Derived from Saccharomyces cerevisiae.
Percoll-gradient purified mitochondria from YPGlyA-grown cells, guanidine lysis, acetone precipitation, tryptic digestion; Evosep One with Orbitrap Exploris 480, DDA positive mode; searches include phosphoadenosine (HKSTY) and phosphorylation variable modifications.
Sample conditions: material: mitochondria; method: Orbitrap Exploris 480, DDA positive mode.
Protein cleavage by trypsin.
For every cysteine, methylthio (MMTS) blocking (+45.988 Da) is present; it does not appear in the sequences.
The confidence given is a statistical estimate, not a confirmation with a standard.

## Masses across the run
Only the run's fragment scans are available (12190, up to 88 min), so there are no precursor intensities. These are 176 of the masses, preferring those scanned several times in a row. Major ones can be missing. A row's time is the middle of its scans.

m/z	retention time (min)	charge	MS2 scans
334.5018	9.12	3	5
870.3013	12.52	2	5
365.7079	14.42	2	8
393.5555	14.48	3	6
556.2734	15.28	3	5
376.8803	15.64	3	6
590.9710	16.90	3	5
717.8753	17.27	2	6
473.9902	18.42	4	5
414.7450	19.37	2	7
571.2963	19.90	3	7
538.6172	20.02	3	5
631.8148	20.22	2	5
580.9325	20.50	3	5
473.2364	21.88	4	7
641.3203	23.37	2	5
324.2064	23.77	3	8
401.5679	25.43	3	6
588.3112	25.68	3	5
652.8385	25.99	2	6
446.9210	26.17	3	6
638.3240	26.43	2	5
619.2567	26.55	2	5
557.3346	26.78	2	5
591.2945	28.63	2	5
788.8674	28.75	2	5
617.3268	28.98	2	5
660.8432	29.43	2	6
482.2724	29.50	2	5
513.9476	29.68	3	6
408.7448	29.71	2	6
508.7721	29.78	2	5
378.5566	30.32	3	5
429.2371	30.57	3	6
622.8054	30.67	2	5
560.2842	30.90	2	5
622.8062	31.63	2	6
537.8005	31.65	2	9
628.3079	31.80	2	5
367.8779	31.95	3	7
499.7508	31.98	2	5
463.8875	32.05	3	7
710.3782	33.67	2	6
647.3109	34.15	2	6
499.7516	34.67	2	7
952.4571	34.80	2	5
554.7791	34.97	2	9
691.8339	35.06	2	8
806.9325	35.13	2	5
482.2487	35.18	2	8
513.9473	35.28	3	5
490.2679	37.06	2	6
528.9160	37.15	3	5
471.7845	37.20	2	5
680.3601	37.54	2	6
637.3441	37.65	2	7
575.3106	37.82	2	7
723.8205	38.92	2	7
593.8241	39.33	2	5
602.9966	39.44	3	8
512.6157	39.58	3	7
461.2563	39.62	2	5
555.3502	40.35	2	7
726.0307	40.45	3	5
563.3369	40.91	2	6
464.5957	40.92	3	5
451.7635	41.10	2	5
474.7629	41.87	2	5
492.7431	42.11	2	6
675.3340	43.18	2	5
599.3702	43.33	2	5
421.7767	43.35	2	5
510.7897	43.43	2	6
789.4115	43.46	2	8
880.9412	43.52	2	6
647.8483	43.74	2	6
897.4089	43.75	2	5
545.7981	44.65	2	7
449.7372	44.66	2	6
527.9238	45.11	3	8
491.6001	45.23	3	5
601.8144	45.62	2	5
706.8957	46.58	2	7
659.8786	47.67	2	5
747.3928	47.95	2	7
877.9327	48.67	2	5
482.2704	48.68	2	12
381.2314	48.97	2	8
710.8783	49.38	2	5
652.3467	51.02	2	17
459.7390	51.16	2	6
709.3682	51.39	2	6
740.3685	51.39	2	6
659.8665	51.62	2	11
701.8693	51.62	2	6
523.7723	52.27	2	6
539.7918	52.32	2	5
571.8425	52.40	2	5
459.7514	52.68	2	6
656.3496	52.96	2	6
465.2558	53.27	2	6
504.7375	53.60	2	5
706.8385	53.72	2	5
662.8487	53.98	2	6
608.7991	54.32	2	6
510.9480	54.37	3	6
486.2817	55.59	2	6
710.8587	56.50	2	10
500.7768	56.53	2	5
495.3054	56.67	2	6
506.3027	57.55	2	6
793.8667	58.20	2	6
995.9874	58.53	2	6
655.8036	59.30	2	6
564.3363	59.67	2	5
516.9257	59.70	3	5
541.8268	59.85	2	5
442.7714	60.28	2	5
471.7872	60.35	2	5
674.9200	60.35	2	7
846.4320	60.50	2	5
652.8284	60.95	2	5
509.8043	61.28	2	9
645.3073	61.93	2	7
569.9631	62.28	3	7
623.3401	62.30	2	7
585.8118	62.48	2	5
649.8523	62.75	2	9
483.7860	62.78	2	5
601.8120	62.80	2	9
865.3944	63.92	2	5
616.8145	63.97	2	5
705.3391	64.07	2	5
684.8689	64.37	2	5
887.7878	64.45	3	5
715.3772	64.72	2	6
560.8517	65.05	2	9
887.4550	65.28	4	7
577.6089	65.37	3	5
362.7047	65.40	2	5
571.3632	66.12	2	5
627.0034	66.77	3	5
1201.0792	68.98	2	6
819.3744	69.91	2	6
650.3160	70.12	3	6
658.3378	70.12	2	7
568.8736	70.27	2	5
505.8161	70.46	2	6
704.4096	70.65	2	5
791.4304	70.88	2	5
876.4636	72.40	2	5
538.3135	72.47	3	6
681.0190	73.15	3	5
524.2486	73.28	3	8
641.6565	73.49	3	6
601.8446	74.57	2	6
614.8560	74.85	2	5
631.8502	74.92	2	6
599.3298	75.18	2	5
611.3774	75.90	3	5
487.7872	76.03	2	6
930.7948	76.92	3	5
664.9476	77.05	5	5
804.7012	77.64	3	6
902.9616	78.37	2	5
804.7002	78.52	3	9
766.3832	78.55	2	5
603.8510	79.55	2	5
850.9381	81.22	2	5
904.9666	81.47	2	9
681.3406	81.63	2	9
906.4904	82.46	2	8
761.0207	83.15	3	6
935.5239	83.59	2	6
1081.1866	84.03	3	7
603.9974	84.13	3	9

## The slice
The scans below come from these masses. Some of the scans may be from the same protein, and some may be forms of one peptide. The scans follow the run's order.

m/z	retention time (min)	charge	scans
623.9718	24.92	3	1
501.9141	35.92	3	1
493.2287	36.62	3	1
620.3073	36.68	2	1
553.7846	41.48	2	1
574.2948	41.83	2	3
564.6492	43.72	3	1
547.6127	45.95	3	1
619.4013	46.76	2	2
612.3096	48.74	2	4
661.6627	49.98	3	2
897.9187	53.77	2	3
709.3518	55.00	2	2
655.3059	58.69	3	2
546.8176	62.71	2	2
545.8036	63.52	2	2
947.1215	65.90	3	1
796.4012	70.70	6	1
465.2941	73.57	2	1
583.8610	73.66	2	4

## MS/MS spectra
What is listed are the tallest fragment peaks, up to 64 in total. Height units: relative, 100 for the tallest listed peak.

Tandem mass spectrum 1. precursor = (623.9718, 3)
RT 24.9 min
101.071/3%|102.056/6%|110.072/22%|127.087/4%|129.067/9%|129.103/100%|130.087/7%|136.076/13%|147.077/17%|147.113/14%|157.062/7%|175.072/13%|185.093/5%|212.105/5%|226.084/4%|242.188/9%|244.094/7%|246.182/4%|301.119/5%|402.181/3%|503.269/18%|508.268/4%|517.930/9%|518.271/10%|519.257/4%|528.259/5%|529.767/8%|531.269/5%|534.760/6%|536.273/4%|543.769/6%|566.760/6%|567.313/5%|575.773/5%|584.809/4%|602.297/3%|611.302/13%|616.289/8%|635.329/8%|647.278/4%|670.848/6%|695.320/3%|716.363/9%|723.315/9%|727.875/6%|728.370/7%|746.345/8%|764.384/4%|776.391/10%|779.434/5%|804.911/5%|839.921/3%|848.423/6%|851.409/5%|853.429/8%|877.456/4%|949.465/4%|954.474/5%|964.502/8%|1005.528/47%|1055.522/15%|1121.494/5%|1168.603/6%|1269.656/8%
Peak assignments: 147.113 (y1) | 246.182 (y2) | 716.363 (y6) | 853.429 (y7) | 954.474 (y8) | 1055.522 (y9) | 528.259 (y9++) | 1168.603 (y10) | 584.809 (y10++) | 1269.656 (y11) | 635.329 (y11++) | 670.848 (y12++) | 727.875 (y13++) | 776.391 (y14++) | 804.911 (y15++) | 848.423 (y16++) | 175.072 (b2) | 129.103 (y1-H2O) | 130.087 (y1-NH3) | 519.257 (y9-H2O++) | 839.921 (y16-NH3++) | 157.062 (b2-H2O) | 244.094 (b3-H2O) | 301.119 (b4-H2O) | 147.077 (a2) | 110.072 (imm. H) | 136.076 (imm. Y)
Sequence: SSSGPNATITTHGYSYVK
Confidence: almost certain
From: Protein HBT1 (HBT1, Q07653)

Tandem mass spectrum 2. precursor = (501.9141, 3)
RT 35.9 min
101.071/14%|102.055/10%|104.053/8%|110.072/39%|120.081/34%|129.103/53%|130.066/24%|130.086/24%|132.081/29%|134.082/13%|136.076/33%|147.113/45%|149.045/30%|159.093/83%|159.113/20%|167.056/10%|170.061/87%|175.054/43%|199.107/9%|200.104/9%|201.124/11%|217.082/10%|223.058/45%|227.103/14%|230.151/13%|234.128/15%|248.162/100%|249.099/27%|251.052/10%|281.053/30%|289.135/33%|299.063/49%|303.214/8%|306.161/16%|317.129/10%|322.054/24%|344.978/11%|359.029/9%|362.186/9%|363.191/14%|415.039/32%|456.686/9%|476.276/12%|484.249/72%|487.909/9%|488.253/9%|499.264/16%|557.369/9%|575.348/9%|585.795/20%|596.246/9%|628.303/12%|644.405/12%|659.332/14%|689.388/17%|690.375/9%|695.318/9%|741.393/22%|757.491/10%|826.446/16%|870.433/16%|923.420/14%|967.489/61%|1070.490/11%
Peak assignments: 147.113 (y1) | 248.162 (y2) | 363.191 (y3) | 476.276 (y4) | 575.348 (y5) | 689.388 (y6) | 826.446 (y7) | 585.795 (y10++) | 659.332 (y11++) | 129.103 (y1-H2O) | 130.086 (y1-NH3) | 230.151 (y2-H2O) | 456.686 (b7-NH3++) | 306.161 (a2) | 101.071 (imm. Q) | 102.055 (imm. E) | 110.072 (imm. H) | 120.081 (imm. F) | 159.093 (imm. W)
Sequence: WFSEQHNVLDTK
Confidence: almost certain
From: Signal peptidase complex subunit 2 (SPC2, Q04969)

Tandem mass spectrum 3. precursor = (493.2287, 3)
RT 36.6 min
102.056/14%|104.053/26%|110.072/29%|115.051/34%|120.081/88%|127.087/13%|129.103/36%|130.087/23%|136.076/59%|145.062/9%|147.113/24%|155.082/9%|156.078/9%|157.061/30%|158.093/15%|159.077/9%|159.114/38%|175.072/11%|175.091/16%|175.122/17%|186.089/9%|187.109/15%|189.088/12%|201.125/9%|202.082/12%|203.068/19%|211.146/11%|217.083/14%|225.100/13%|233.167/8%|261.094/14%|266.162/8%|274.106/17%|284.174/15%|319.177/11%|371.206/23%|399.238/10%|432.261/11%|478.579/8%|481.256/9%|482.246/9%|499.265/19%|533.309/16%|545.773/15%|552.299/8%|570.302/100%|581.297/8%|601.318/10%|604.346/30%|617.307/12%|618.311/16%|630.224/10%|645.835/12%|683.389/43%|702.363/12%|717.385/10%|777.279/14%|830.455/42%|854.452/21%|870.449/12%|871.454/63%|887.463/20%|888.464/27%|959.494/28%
Peak assignments: 147.113 (y1) | 284.174 (y2) | 371.206 (y3) | 499.265 (y4) | 570.302 (y5) | 683.389 (y6) | 830.455 (y7) | 959.494 (y8) | 545.773 (y9++) | 581.297 (y10++) | 115.051 (b2) | 202.082 (b3) | 129.103 (y1-H2O) | 130.087 (y1-NH3) | 266.162 (y2-H2O) | 481.256 (y4-H2O) | 630.224 (b7-H2O) | 145.062 (internal-GS) | 175.072 (internal-SD-CO) | 203.068 (internal-SD) | 225.100 (internal-SH) | 261.094 (internal-ME) | 274.106 (internal-SDA) | 102.056 (imm. E) | 104.053 (imm. M) | 110.072 (imm. H) | 120.081 (imm. F)
Sequence: GGSDAMEFIAQSHK
Confidence: almost certain
From: Mitochondrial intermediate peptidase (OCT1, P35999)

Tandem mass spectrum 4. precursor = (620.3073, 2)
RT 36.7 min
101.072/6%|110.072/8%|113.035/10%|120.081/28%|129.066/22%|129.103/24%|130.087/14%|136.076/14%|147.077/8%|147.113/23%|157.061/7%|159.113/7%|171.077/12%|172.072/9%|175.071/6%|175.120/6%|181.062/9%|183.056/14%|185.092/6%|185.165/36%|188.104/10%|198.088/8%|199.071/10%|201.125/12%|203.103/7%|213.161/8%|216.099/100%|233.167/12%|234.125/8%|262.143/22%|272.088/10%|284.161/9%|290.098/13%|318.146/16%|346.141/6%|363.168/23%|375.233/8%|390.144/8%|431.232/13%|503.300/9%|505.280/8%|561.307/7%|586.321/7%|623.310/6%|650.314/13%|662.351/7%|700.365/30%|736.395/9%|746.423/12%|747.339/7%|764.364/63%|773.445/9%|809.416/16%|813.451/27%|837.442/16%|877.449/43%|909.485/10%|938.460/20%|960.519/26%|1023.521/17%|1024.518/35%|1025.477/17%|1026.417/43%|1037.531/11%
Peak assignments: 147.113 (y1) | 262.143 (y2) | 623.310 (y5) | 736.395 (y6) | 837.442 (y7) | 175.071 (b2) | 290.098 (b3) | 764.364 (b7) | 129.103 (y1-H2O) | 130.087 (y1-NH3) | 773.445 (y7-CH4SO) | 157.061 (b2-H2O) | 272.088 (b3-H2O) | 147.077 (a2)
Sequence: SSDLTIM(ox)TLDK
Confidence: highly likely
Close rivals: TNFLNM(ox)QIDK - less likely
The fragments do not clearly separate these candidates.
From: Small ribosomal subunit protein mS26 (PET123, P17558)

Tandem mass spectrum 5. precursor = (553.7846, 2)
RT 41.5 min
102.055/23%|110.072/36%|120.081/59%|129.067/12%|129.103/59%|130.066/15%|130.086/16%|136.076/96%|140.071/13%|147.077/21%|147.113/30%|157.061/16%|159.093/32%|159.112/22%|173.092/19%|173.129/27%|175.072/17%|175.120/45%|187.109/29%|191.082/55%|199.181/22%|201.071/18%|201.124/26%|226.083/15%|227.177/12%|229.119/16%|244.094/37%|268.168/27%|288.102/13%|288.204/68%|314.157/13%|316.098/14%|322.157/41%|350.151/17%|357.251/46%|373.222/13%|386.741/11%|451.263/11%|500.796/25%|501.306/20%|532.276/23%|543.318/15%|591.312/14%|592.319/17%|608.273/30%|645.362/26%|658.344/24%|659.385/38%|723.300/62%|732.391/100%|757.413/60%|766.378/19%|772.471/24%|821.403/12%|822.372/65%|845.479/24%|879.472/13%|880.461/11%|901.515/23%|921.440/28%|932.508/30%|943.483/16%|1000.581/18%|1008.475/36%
Peak assignments: 175.120 (y1) | 288.204 (y2) | 532.276 (y4) | 645.362 (y5) | 732.391 (y6) | 845.479 (y7) | 932.508 (y8) | 175.072 (b2) | 157.061 (b2-H2O) | 244.094 (b3-H2O) | 147.077 (a2) | 102.055 (imm. E)
Sequence: SSSLSLEDIR
Confidence: highly likely
From: Uncharacterized protein YOR289W (YOR289W, Q12012)

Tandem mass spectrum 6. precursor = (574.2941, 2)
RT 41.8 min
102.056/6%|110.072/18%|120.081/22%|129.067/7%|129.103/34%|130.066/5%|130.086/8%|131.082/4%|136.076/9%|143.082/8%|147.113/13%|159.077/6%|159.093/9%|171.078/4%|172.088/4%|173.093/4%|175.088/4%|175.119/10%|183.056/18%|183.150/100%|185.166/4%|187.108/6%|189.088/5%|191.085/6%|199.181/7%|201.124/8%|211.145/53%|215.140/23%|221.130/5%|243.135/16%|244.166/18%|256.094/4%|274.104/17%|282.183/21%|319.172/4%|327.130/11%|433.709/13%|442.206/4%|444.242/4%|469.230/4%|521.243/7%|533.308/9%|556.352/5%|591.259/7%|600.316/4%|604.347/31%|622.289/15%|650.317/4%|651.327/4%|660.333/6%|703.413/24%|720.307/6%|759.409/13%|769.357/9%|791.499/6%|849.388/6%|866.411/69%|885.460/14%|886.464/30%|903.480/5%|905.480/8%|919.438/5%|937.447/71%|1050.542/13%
Peak assignments: 147.113 (y1) | 521.243 (y4) | 622.289 (y5) | 769.357 (y6) | 866.411 (y7) | 433.709 (y7++) | 937.447 (y8) | 469.230 (y8++) | 1050.542 (y9) | 211.145 (b2) | 282.183 (b3) | 129.103 (y1-H2O) | 130.086 (y1-NH3) | 849.388 (y7-NH3) | 919.438 (y8-H2O) | 183.150 (a2) | 591.259 (internal-PFTNM) | 720.307 (internal-PFTNME) | 102.056 (imm. E) | 120.081 (imm. F)
Sequence: PIAPFTNMEK
Confidence: almost certain
From: Saccharopine dehydrogenase [NAD(+), L-lysine-forming] (LYS1, P38998)

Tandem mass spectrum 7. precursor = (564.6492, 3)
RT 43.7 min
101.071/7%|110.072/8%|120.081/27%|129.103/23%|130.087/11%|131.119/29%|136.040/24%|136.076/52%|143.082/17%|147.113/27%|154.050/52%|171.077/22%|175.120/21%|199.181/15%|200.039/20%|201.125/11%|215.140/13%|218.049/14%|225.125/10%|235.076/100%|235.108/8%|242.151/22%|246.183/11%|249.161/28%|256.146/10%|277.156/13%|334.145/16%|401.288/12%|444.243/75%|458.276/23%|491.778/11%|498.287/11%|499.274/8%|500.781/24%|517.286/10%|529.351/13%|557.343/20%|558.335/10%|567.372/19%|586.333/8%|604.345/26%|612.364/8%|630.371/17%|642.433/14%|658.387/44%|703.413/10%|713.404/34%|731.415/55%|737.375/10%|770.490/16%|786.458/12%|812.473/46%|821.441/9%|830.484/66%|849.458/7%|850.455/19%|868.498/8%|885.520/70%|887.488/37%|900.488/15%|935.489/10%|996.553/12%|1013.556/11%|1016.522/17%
Peak assignments: 175.120 (y1) | 458.276 (y4) | 557.343 (y5) | 658.387 (b6) | 821.441 (b7) | 935.489 (b8) | 136.076 (imm. Y)
Sequence: KLDTSLYNVTVVSPR
Confidence: highly likely
From: External NADH-ubiquinone oxidoreductase 2, mitochondrial (NDE2, Q07500)
Likely also present: LQDQLQLIR [z=2] - 242.151 (b2) | 401.288 (y3) | 529.351 (y4) | 642.433 (y5) | 770.490 (y6) | 885.520 (y7)

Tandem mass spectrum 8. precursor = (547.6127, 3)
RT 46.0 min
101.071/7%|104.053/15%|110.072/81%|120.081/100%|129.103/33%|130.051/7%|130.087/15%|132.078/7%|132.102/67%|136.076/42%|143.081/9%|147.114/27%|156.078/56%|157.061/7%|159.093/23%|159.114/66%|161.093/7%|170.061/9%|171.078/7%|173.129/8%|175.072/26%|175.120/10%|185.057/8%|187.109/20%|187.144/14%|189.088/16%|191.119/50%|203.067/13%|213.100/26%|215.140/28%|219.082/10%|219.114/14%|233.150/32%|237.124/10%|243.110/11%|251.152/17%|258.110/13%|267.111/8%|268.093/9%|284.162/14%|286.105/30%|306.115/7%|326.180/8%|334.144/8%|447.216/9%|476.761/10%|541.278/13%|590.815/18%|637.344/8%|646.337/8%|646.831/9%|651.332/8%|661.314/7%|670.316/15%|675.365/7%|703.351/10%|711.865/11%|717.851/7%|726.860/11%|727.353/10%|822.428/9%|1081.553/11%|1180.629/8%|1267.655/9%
Peak assignments: 175.120 (y1) | 476.761 (y8++) | 1081.553 (y9) | 541.278 (y9++) | 175.072 (b2) | 157.061 (b2-H2O) | 110.072 (imm. H) | 120.081 (imm. F)
Sequence: SSSNAIEFVLHGHSR
Confidence: highly likely
From: Conserved protein (SCY_1028, A6ZY90)

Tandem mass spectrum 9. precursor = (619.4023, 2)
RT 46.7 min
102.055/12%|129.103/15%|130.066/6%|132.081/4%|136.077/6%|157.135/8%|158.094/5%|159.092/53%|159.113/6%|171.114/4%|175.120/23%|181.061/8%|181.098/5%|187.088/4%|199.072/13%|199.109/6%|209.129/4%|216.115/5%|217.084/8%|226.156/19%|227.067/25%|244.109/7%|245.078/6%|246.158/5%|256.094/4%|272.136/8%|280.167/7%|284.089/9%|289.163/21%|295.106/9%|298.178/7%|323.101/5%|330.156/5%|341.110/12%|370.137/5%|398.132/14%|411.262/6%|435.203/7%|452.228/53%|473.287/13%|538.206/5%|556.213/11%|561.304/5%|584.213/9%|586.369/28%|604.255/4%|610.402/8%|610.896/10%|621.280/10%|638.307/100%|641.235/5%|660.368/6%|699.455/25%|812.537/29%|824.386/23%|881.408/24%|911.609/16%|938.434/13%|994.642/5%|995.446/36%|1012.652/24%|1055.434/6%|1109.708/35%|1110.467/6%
Peak assignments: 175.120 (y1) | 473.287 (y5) | 586.369 (y6) | 699.455 (y7) | 812.537 (y8) | 911.609 (y9) | 1012.652 (y10) | 1109.708 (y11) | 226.156 (b2) | 158.094 (y1-NH3) | 994.642 (y10-H2O) | 209.129 (b2-NH3) | 610.402 (precursor-H2O++) | 610.896 (precursor-NH3++) | 280.167 (internal-PTV-H2O) | 298.178 (internal-PTV) | 411.262 (internal-PTVL)
Sequence: KPTVLIIGALGR
Confidence: almost certain
From: Saccharopine dehydrogenase [NAD(+), L-lysine-forming] (LYS1, P38998)

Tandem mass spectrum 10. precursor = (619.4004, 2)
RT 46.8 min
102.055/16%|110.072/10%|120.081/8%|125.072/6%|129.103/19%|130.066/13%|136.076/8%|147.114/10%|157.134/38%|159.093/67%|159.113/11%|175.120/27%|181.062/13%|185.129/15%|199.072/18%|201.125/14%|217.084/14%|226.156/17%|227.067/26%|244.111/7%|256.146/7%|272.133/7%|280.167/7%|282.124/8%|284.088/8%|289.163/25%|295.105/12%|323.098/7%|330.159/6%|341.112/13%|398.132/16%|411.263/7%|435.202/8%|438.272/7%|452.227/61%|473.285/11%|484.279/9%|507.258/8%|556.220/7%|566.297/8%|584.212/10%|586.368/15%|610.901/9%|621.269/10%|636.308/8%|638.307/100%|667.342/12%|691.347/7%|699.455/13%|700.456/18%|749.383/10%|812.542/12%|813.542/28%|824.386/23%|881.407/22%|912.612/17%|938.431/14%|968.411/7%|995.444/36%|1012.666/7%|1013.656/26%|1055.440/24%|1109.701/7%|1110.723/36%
The same precursor as scan 9 and at about the same time. Shared peaks include that scan's b2, y1, y5, y6, y7, y8, y10 and y11.
Peak assignments: 175.120 (y1) | 473.285 (y5) | 586.368 (y6) | 699.455 (y7) | 812.542 (y8) | 1012.666 (y10) | 1109.701 (y11) | 226.156 (b2) | 610.901 (precursor-NH3++)
Sequence: KPTVLIIGALGR
Confidence: highly likely
From: Saccharopine dehydrogenase [NAD(+), L-lysine-forming] (LYS1, P38998)

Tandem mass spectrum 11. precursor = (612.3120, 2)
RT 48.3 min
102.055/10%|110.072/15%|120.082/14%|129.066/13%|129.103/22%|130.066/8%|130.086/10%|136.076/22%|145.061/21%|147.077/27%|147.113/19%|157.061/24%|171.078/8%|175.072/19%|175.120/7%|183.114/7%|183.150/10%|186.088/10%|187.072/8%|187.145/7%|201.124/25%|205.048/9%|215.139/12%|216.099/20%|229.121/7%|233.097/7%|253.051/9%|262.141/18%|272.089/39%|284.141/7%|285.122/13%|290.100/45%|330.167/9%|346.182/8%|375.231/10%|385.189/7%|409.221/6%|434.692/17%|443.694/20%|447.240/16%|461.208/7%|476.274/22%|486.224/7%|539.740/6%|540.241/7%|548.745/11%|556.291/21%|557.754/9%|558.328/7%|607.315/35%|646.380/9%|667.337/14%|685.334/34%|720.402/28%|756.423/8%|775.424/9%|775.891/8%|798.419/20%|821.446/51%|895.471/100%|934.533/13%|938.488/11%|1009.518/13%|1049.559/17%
Compared with scan 4, this peptide measures about 15.99 Da lighter. Shared peaks include scan 4's b2, b3, y1 and y2. Shifted by that mass: that scan's y5 to 607.315, y6 to 720.402, y7 to 821.446.
Peak assignments: 147.113 (y1) | 262.141 (y2) | 476.274 (y4) | 607.315 (y5) | 720.402 (y6) | 821.446 (y7) | 934.533 (y8) | 1049.559 (y9) | 175.072 (b2) | 290.100 (b3) | 129.103 (y1-H2O) | 130.086 (y1-NH3) | 157.061 (b2-H2O) | 272.089 (b3-H2O) | 486.224 (b5-H2O) | 147.077 (a2) | 330.167 (internal-DLT) | 346.182 (internal-TIM) | 461.208 (internal-MTLD)
Sequence: SSDLTIMTLDK
Confidence: almost certain
From: Small ribosomal subunit protein mS26 (PET123, P17558)

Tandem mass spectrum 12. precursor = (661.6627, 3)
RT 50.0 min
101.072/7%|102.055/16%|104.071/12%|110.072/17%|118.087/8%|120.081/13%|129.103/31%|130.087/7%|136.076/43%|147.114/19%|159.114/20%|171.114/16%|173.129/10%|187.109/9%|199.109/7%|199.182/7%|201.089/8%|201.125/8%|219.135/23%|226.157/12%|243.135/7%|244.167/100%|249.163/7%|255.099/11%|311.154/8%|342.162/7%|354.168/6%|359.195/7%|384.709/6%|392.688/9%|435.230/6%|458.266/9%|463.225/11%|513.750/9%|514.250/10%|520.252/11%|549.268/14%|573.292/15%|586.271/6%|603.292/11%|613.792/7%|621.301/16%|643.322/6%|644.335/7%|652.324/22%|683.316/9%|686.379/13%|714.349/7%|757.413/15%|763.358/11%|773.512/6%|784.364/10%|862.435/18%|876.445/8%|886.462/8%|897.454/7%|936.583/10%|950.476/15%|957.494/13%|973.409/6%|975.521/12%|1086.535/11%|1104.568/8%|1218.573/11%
Peak assignments: 147.114 (y1) | 244.167 (y2) | 359.195 (y3) | 458.266 (y4) | 573.292 (y5) | 686.379 (y6) | 757.413 (y7) | 886.462 (y8) | 957.494 (y9) | 1086.535 (y10) | 199.109 (b2) | 621.301 (b6) | 311.154 (b6++) | 784.364 (b7) | 392.688 (b7++) | 897.454 (b8) | 513.750 (b9++) | 549.268 (b10++) | 613.792 (b11++) | 763.358 (b14++) | 129.103 (y1-H2O) | 130.087 (y1-NH3) | 226.157 (y2-H2O) | 342.162 (y3-NH3) | 603.292 (b6-H2O) | 171.114 (a2) | 201.089 (internal-EA) | 243.135 (internal-IE) | 520.252 (internal-PGEVH) | 683.316 (internal-PGEVHY) | 102.055 (imm. E) | 110.072 (imm. H) | 136.076 (imm. Y) | 514.250 (b9++ 13C)
Sequence: TPGEVHYIEAEALDVDPK
Confidence: almost certain
From: External NADH-ubiquinone oxidoreductase 2, mitochondrial (NDE2, Q07500)

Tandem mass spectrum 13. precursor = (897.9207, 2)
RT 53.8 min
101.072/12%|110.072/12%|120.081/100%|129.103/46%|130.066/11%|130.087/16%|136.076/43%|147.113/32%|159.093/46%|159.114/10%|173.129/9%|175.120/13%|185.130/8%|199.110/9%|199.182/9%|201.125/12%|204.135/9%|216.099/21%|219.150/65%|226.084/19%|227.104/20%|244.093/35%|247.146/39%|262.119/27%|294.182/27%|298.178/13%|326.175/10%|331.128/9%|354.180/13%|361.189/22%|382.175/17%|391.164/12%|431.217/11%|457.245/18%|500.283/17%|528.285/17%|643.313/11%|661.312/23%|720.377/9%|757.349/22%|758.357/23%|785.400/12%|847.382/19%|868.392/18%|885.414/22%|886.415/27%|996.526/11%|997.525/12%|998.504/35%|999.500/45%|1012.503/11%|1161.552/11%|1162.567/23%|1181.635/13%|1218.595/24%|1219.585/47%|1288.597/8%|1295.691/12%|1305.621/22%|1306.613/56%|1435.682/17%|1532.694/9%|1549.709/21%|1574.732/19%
Peak assignments: 147.113 (y1) | 294.182 (y2) | 457.245 (y3) | 528.285 (y4) | 643.313 (y5) | 757.349 (y6) | 885.414 (y7) | 998.504 (y8) | 1161.552 (y9) | 1218.595 (y10) | 1305.621 (y11) | 247.146 (b2) | 361.189 (b3) | 129.103 (y1-H2O) | 130.087 (y1-NH3) | 868.392 (y7-NH3) | 1288.597 (y11-NH3) | 219.150 (a2) | 331.128 (internal-NES) | 391.164 (internal-FNE) | 101.072 (imm. Q) | 120.081 (imm. F) | 136.076 (imm. Y)
Sequence: VFNESGYLQNDAYFK
Confidence: almost certain
From: Signal peptidase complex subunit 2 (SPC2, Q04969)

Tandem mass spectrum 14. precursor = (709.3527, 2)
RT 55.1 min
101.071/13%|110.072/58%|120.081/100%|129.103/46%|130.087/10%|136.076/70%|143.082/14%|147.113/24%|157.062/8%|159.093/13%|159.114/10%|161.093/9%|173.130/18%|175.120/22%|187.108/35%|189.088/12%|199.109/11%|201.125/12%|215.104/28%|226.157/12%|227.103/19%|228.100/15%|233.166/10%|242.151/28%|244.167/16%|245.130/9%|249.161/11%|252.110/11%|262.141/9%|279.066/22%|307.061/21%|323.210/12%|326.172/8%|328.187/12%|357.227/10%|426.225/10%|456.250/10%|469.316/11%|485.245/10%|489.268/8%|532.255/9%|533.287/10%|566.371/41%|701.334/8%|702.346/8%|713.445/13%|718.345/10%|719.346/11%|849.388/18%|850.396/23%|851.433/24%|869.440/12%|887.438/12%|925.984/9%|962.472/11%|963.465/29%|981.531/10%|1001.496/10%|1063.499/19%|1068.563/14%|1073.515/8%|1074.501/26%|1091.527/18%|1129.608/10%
Peak assignments: 147.113 (y1) | 262.141 (y2) | 489.268 (y4) | 718.345 (y6) | 849.388 (y7) | 962.472 (y8) | 215.104 (b2) | 328.187 (b3) | 456.250 (b4) | 129.103 (y1-H2O) | 130.087 (y1-NH3) | 1073.515 (y9-NH3) | 187.108 (a2) | 101.071 (imm. Q)
Sequence: DVIQIMNDNIDK
Confidence: almost certain
From: Vacuolar v-SNARE NYV1 (NYV1, Q12255)

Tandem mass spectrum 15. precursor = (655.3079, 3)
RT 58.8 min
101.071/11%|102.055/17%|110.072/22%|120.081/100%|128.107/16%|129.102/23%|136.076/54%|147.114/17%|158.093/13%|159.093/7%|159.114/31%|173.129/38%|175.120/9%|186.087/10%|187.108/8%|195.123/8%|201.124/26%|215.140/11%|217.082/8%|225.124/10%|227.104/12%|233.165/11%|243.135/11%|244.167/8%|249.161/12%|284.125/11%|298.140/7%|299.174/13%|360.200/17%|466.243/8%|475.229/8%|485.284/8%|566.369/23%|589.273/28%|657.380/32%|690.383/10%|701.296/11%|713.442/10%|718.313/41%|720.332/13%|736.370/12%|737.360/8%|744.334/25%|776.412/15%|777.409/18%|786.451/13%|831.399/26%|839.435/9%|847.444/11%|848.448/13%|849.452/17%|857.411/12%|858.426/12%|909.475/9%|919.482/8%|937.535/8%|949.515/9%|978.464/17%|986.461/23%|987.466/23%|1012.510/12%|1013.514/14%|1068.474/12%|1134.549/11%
Peak assignments: 175.120 (y1) | 360.200 (y3) | 475.229 (y4) | 589.273 (y5) | 718.313 (y6) | 831.399 (y7) | 978.464 (y8) | 466.243 (b5) | 744.334 (b7) | 857.411 (b8) | 986.461 (b9) | 158.093 (y1-NH3) | 701.296 (y6-NH3) | 101.071 (imm. Q) | 102.055 (imm. E) | 110.072 (imm. H) | 120.081 (imm. F) | 136.076 (imm. Y) | 987.466 (b9 13C)
Sequence: GHGTLYDLEFLENDQGR
Confidence: almost certain
From: Saccharopine dehydrogenase [NAD(+), L-lysine-forming] (LYS1, P38998)

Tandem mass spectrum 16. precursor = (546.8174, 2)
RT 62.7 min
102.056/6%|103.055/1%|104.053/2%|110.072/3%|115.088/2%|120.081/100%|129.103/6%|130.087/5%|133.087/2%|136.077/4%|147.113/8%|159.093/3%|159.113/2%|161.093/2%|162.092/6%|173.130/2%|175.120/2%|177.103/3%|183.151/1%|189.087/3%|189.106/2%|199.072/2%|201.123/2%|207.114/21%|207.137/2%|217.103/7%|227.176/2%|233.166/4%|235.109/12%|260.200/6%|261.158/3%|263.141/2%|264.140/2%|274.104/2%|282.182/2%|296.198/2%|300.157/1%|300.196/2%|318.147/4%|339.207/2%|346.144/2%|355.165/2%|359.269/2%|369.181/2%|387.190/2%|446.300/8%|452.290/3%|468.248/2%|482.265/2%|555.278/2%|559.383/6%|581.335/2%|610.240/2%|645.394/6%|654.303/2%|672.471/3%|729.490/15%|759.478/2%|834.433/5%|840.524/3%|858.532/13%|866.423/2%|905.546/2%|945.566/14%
Peak assignments: 147.113 (y1) | 260.200 (y2) | 359.269 (y3) | 446.300 (y4) | 559.383 (y5) | 672.471 (y6) | 729.490 (y7) | 858.532 (y8) | 945.566 (y9) | 235.109 (b2) | 129.103 (y1-H2O) | 130.087 (y1-NH3) | 840.524 (y8-H2O) | 346.144 (b3-H2O) | 207.114 (a2) | 173.130 (internal-LS-CO) | 201.123 (internal-LS) | 227.176 (internal-LL) | 274.104 (internal-SEG) | 300.157 (internal-EGL) | 387.190 (internal-SEGL) | 102.056 (imm. E) | 120.081 (imm. F)
Sequence: FSEGLLSVIK
Confidence: almost certain
From: Serine/threonine-protein kinase ENV7 (ENV7, Q12003)

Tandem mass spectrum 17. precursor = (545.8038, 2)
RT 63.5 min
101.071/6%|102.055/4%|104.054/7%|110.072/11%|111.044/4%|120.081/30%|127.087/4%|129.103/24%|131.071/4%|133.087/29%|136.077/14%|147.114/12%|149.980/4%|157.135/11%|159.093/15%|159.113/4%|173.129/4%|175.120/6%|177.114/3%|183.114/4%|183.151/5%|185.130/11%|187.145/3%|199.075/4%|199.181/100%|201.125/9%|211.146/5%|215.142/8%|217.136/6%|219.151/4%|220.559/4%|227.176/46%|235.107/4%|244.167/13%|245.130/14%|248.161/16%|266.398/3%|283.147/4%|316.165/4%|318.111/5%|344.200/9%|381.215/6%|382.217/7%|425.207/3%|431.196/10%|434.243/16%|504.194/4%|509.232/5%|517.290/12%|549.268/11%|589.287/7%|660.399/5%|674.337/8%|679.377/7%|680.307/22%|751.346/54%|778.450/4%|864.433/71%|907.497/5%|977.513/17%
Peak assignments: 147.114 (y1) | 248.161 (y2) | 434.243 (y3) | 549.268 (y4) | 680.307 (y5) | 751.346 (y6) | 864.433 (y7) | 977.513 (y8) | 227.176 (b2) | 129.103 (y1-H2O) | 199.181 (a2) | 157.135 (internal-IA-CO) | 185.130 (internal-IA) | 318.111 (internal-AMD) | 431.196 (internal-IAMD) | 504.194 (internal-AMDW) | 104.054 (imm. M) | 159.093 (imm. W)
Sequence: ILIAMDWTK
Confidence: almost certain
From: External NADH-ubiquinone oxidoreductase 2, mitochondrial (NDE2, Q07500)

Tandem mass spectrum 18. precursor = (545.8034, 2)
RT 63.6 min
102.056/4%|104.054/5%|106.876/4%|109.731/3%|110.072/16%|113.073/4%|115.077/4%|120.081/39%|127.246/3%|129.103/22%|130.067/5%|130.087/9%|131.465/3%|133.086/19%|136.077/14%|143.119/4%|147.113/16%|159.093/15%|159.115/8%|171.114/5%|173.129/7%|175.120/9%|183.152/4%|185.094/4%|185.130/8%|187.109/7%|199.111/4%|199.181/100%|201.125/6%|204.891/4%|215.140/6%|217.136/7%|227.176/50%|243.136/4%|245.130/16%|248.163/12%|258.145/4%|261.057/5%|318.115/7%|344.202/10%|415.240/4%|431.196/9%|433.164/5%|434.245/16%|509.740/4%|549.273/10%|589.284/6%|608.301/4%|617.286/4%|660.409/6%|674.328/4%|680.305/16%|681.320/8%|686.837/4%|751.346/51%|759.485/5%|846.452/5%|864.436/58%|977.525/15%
The same precursor as scan 17 and at about the same time. Shared peaks include that scan's y1, y2, y3, y4, y5, y6, y7 and y8.
Peak assignments: 147.113 (y1) | 248.163 (y2) | 434.245 (y3) | 549.273 (y4) | 680.305 (y5) | 751.346 (y6) | 864.436 (y7) | 977.525 (y8) | 227.176 (b2) | 129.103 (y1-H2O) | 130.087 (y1-NH3) | 199.181 (a2) | 185.130 (internal-IA) | 318.115 (internal-AMD) | 431.196 (internal-IAMD) | 104.054 (imm. M) | 159.093 (imm. W)
Sequence: ILIAMDWTK
Confidence: almost certain
From: External NADH-ubiquinone oxidoreductase 2, mitochondrial (NDE2, Q07500)

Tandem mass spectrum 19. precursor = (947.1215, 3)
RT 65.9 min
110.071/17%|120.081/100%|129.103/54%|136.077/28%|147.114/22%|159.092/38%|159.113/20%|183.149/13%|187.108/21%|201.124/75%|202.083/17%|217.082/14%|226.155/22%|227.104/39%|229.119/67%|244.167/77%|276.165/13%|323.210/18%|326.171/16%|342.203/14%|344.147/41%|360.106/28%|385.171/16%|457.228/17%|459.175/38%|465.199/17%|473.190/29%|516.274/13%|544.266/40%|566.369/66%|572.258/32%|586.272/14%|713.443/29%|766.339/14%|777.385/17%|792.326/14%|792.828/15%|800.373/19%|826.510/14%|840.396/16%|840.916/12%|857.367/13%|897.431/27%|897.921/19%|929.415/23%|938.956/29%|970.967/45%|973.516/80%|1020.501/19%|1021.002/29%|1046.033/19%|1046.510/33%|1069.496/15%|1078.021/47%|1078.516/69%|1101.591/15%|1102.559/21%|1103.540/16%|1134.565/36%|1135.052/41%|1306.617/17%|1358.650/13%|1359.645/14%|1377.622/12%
Peak assignments: 147.114 (y1) | 244.167 (y2) | 516.274 (y5) | 777.385 (y7) | 973.516 (y9) | 897.431 (y16++) | 970.967 (y17++) | 1020.501 (y18++) | 1078.021 (y19++) | 1134.565 (y20++) | 229.119 (b2) | 344.147 (b3) | 459.175 (b4) | 572.258 (b5) | 800.373 (b7) | 1046.510 (b9) | 129.103 (y1-H2O) | 226.155 (y2-H2O) | 1069.496 (y19-NH3++) | 1102.559 (y20-CH4SO++) | 201.124 (a2) | 544.266 (a5) | 202.083 (internal-NS) | 342.203 (internal-DLL) | 360.106 (internal-EDD) | 457.228 (internal-DDLL) | 473.190 (internal-EDDL) | 120.081 (imm. F) | 1021.002 (y18++ 13C) | 1078.516 (y19++ 13C)
Sequence: VEDDLLDVFNSSM(ox)EQKPVNFNGTPK
Confidence: almost certain
From: Small ribosomal subunit protein mS46 (RSM28, Q03430)

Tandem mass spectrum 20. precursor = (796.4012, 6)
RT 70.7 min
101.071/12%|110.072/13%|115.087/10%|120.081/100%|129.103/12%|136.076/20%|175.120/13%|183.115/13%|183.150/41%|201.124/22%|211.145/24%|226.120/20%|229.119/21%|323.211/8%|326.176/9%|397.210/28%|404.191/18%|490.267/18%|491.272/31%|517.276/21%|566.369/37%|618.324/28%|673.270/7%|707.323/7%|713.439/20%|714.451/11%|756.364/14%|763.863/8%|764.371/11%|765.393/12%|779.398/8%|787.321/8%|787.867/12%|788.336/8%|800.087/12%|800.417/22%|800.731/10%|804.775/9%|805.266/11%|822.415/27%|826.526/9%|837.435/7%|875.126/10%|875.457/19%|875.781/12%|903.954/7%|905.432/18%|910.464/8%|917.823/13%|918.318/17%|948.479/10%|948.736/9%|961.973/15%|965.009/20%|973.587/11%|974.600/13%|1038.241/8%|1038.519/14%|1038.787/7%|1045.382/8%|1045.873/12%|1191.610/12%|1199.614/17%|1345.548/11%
Peak assignments: nothing assigned
Sequence: unknown

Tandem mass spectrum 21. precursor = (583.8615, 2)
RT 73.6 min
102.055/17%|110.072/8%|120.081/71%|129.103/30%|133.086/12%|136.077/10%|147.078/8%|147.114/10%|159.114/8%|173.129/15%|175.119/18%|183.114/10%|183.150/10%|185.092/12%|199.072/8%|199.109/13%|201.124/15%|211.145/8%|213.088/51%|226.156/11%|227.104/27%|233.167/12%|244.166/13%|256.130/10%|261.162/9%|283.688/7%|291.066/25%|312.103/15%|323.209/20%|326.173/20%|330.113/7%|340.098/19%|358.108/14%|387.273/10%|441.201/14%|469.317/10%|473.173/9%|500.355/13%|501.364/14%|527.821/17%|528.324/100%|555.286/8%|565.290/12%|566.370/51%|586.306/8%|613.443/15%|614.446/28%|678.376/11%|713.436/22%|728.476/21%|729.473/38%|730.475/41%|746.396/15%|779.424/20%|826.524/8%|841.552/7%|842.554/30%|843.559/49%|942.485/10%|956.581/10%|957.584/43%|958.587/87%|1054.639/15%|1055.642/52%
Peak assignments: 175.119 (y1) | 387.273 (y3) | 500.355 (y4) | 613.443 (y5) | 728.476 (y6) | 841.552 (y7) | 956.581 (y8) | 211.145 (b2) | 326.173 (b3) | 183.150 (a2)
Sequence: IPDIDLIVIR
Confidence: highly likely
From: Isocitrate dehydrogenase [NAD] subunit 1, mitochondrial (IDH1, P28834)

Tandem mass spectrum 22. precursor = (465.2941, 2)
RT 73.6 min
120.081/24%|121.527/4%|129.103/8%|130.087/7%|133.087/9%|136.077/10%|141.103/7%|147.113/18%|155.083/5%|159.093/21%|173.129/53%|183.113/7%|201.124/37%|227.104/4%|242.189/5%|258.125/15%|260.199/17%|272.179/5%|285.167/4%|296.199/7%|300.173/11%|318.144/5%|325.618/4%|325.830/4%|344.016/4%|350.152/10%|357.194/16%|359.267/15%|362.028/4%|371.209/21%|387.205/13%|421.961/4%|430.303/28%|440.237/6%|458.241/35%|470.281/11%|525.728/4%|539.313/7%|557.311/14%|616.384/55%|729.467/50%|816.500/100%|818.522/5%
Peak assignments: 147.113 (y1) | 260.199 (y2) | 359.267 (y3) | 430.303 (y4) | 616.384 (y5) | 729.467 (y6) | 816.500 (y7) | 201.124 (b2) | 129.103 (y1-H2O) | 130.087 (y1-NH3) | 242.189 (y2-H2O) | 183.113 (b2-H2O) | 296.199 (b3-H2O) | 173.129 (a2) | 258.125 (internal-WA) | 272.179 (internal-LW-CO) | 300.173 (internal-LW) | 357.194 (internal-WAV) | 371.209 (internal-LWA) | 387.205 (internal-SLW) | 458.241 (internal-SLWA) | 470.281 (internal-LWAV) | 159.093 (imm. W)
Sequence: ISLWAVLK
Confidence: almost certain
From: Oxysterol-binding protein homolog 2 (OSH2, Q12451)

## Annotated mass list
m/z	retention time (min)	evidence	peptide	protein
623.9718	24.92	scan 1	SSSGPNATITTHGYSYVK	HBT1
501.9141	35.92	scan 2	WFSEQHNVLDTK	SPC2
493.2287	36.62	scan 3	GGSDAMEFIAQSHK	OCT1
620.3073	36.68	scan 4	SSDLTIM(ox)TLDK	PET123
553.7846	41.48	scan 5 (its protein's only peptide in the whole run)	SSSLSLEDIR	YOR289W (rests on one peptide)
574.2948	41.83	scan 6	PIAPFTNMEK	LYS1
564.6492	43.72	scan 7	KLDTSLYNVTVVSPR	NDE2
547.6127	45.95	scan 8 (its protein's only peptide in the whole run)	SSSNAIEFVLHGHSR	Conserved protein (A6ZY90) (rests on one peptide)
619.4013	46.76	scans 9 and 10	KPTVLIIGALGR	LYS1
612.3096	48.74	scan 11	SSDLTIMTLDK	PET123
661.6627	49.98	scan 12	TPGEVHYIEAEALDVDPK	NDE2
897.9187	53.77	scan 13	VFNESGYLQNDAYFK	SPC2
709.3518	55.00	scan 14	DVIQIMNDNIDK	NYV1
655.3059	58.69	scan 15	GHGTLYDLEFLENDQGR	LYS1
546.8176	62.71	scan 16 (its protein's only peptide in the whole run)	FSEGLLSVIK	ENV7 (rests on one peptide)
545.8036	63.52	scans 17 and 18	ILIAMDWTK	NDE2
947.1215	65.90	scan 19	VEDDLLDVFNSSM(ox)EQKPVNFNGTPK	RSM28
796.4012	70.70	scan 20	unknown	-
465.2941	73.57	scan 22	ISLWAVLK	OSH2
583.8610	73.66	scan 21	IPDIDLIVIR	IDH1

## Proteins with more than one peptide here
- Scans 2 and 13: 2 peptides of Signal peptidase complex subunit 2 (SPC2, Q04969). These scans cover residues 149-175 of its 178 residues.
- Scans 6, 9, 10 and 15: 3 peptides of Saccharopine dehydrogenase [NAD(+), L-lysine-forming] (LYS1, P38998). These scans cover residues 114-130, 193-204 and 255-264 of its 373 residues.
- Scans 7, 12, 17 and 18: 3 peptides of External NADH-ubiquinone oxidoreductase 2, mitochondrial (NDE2, Q07500). These scans cover residues 115-129, 162-179 and 527-535 of its 545 residues.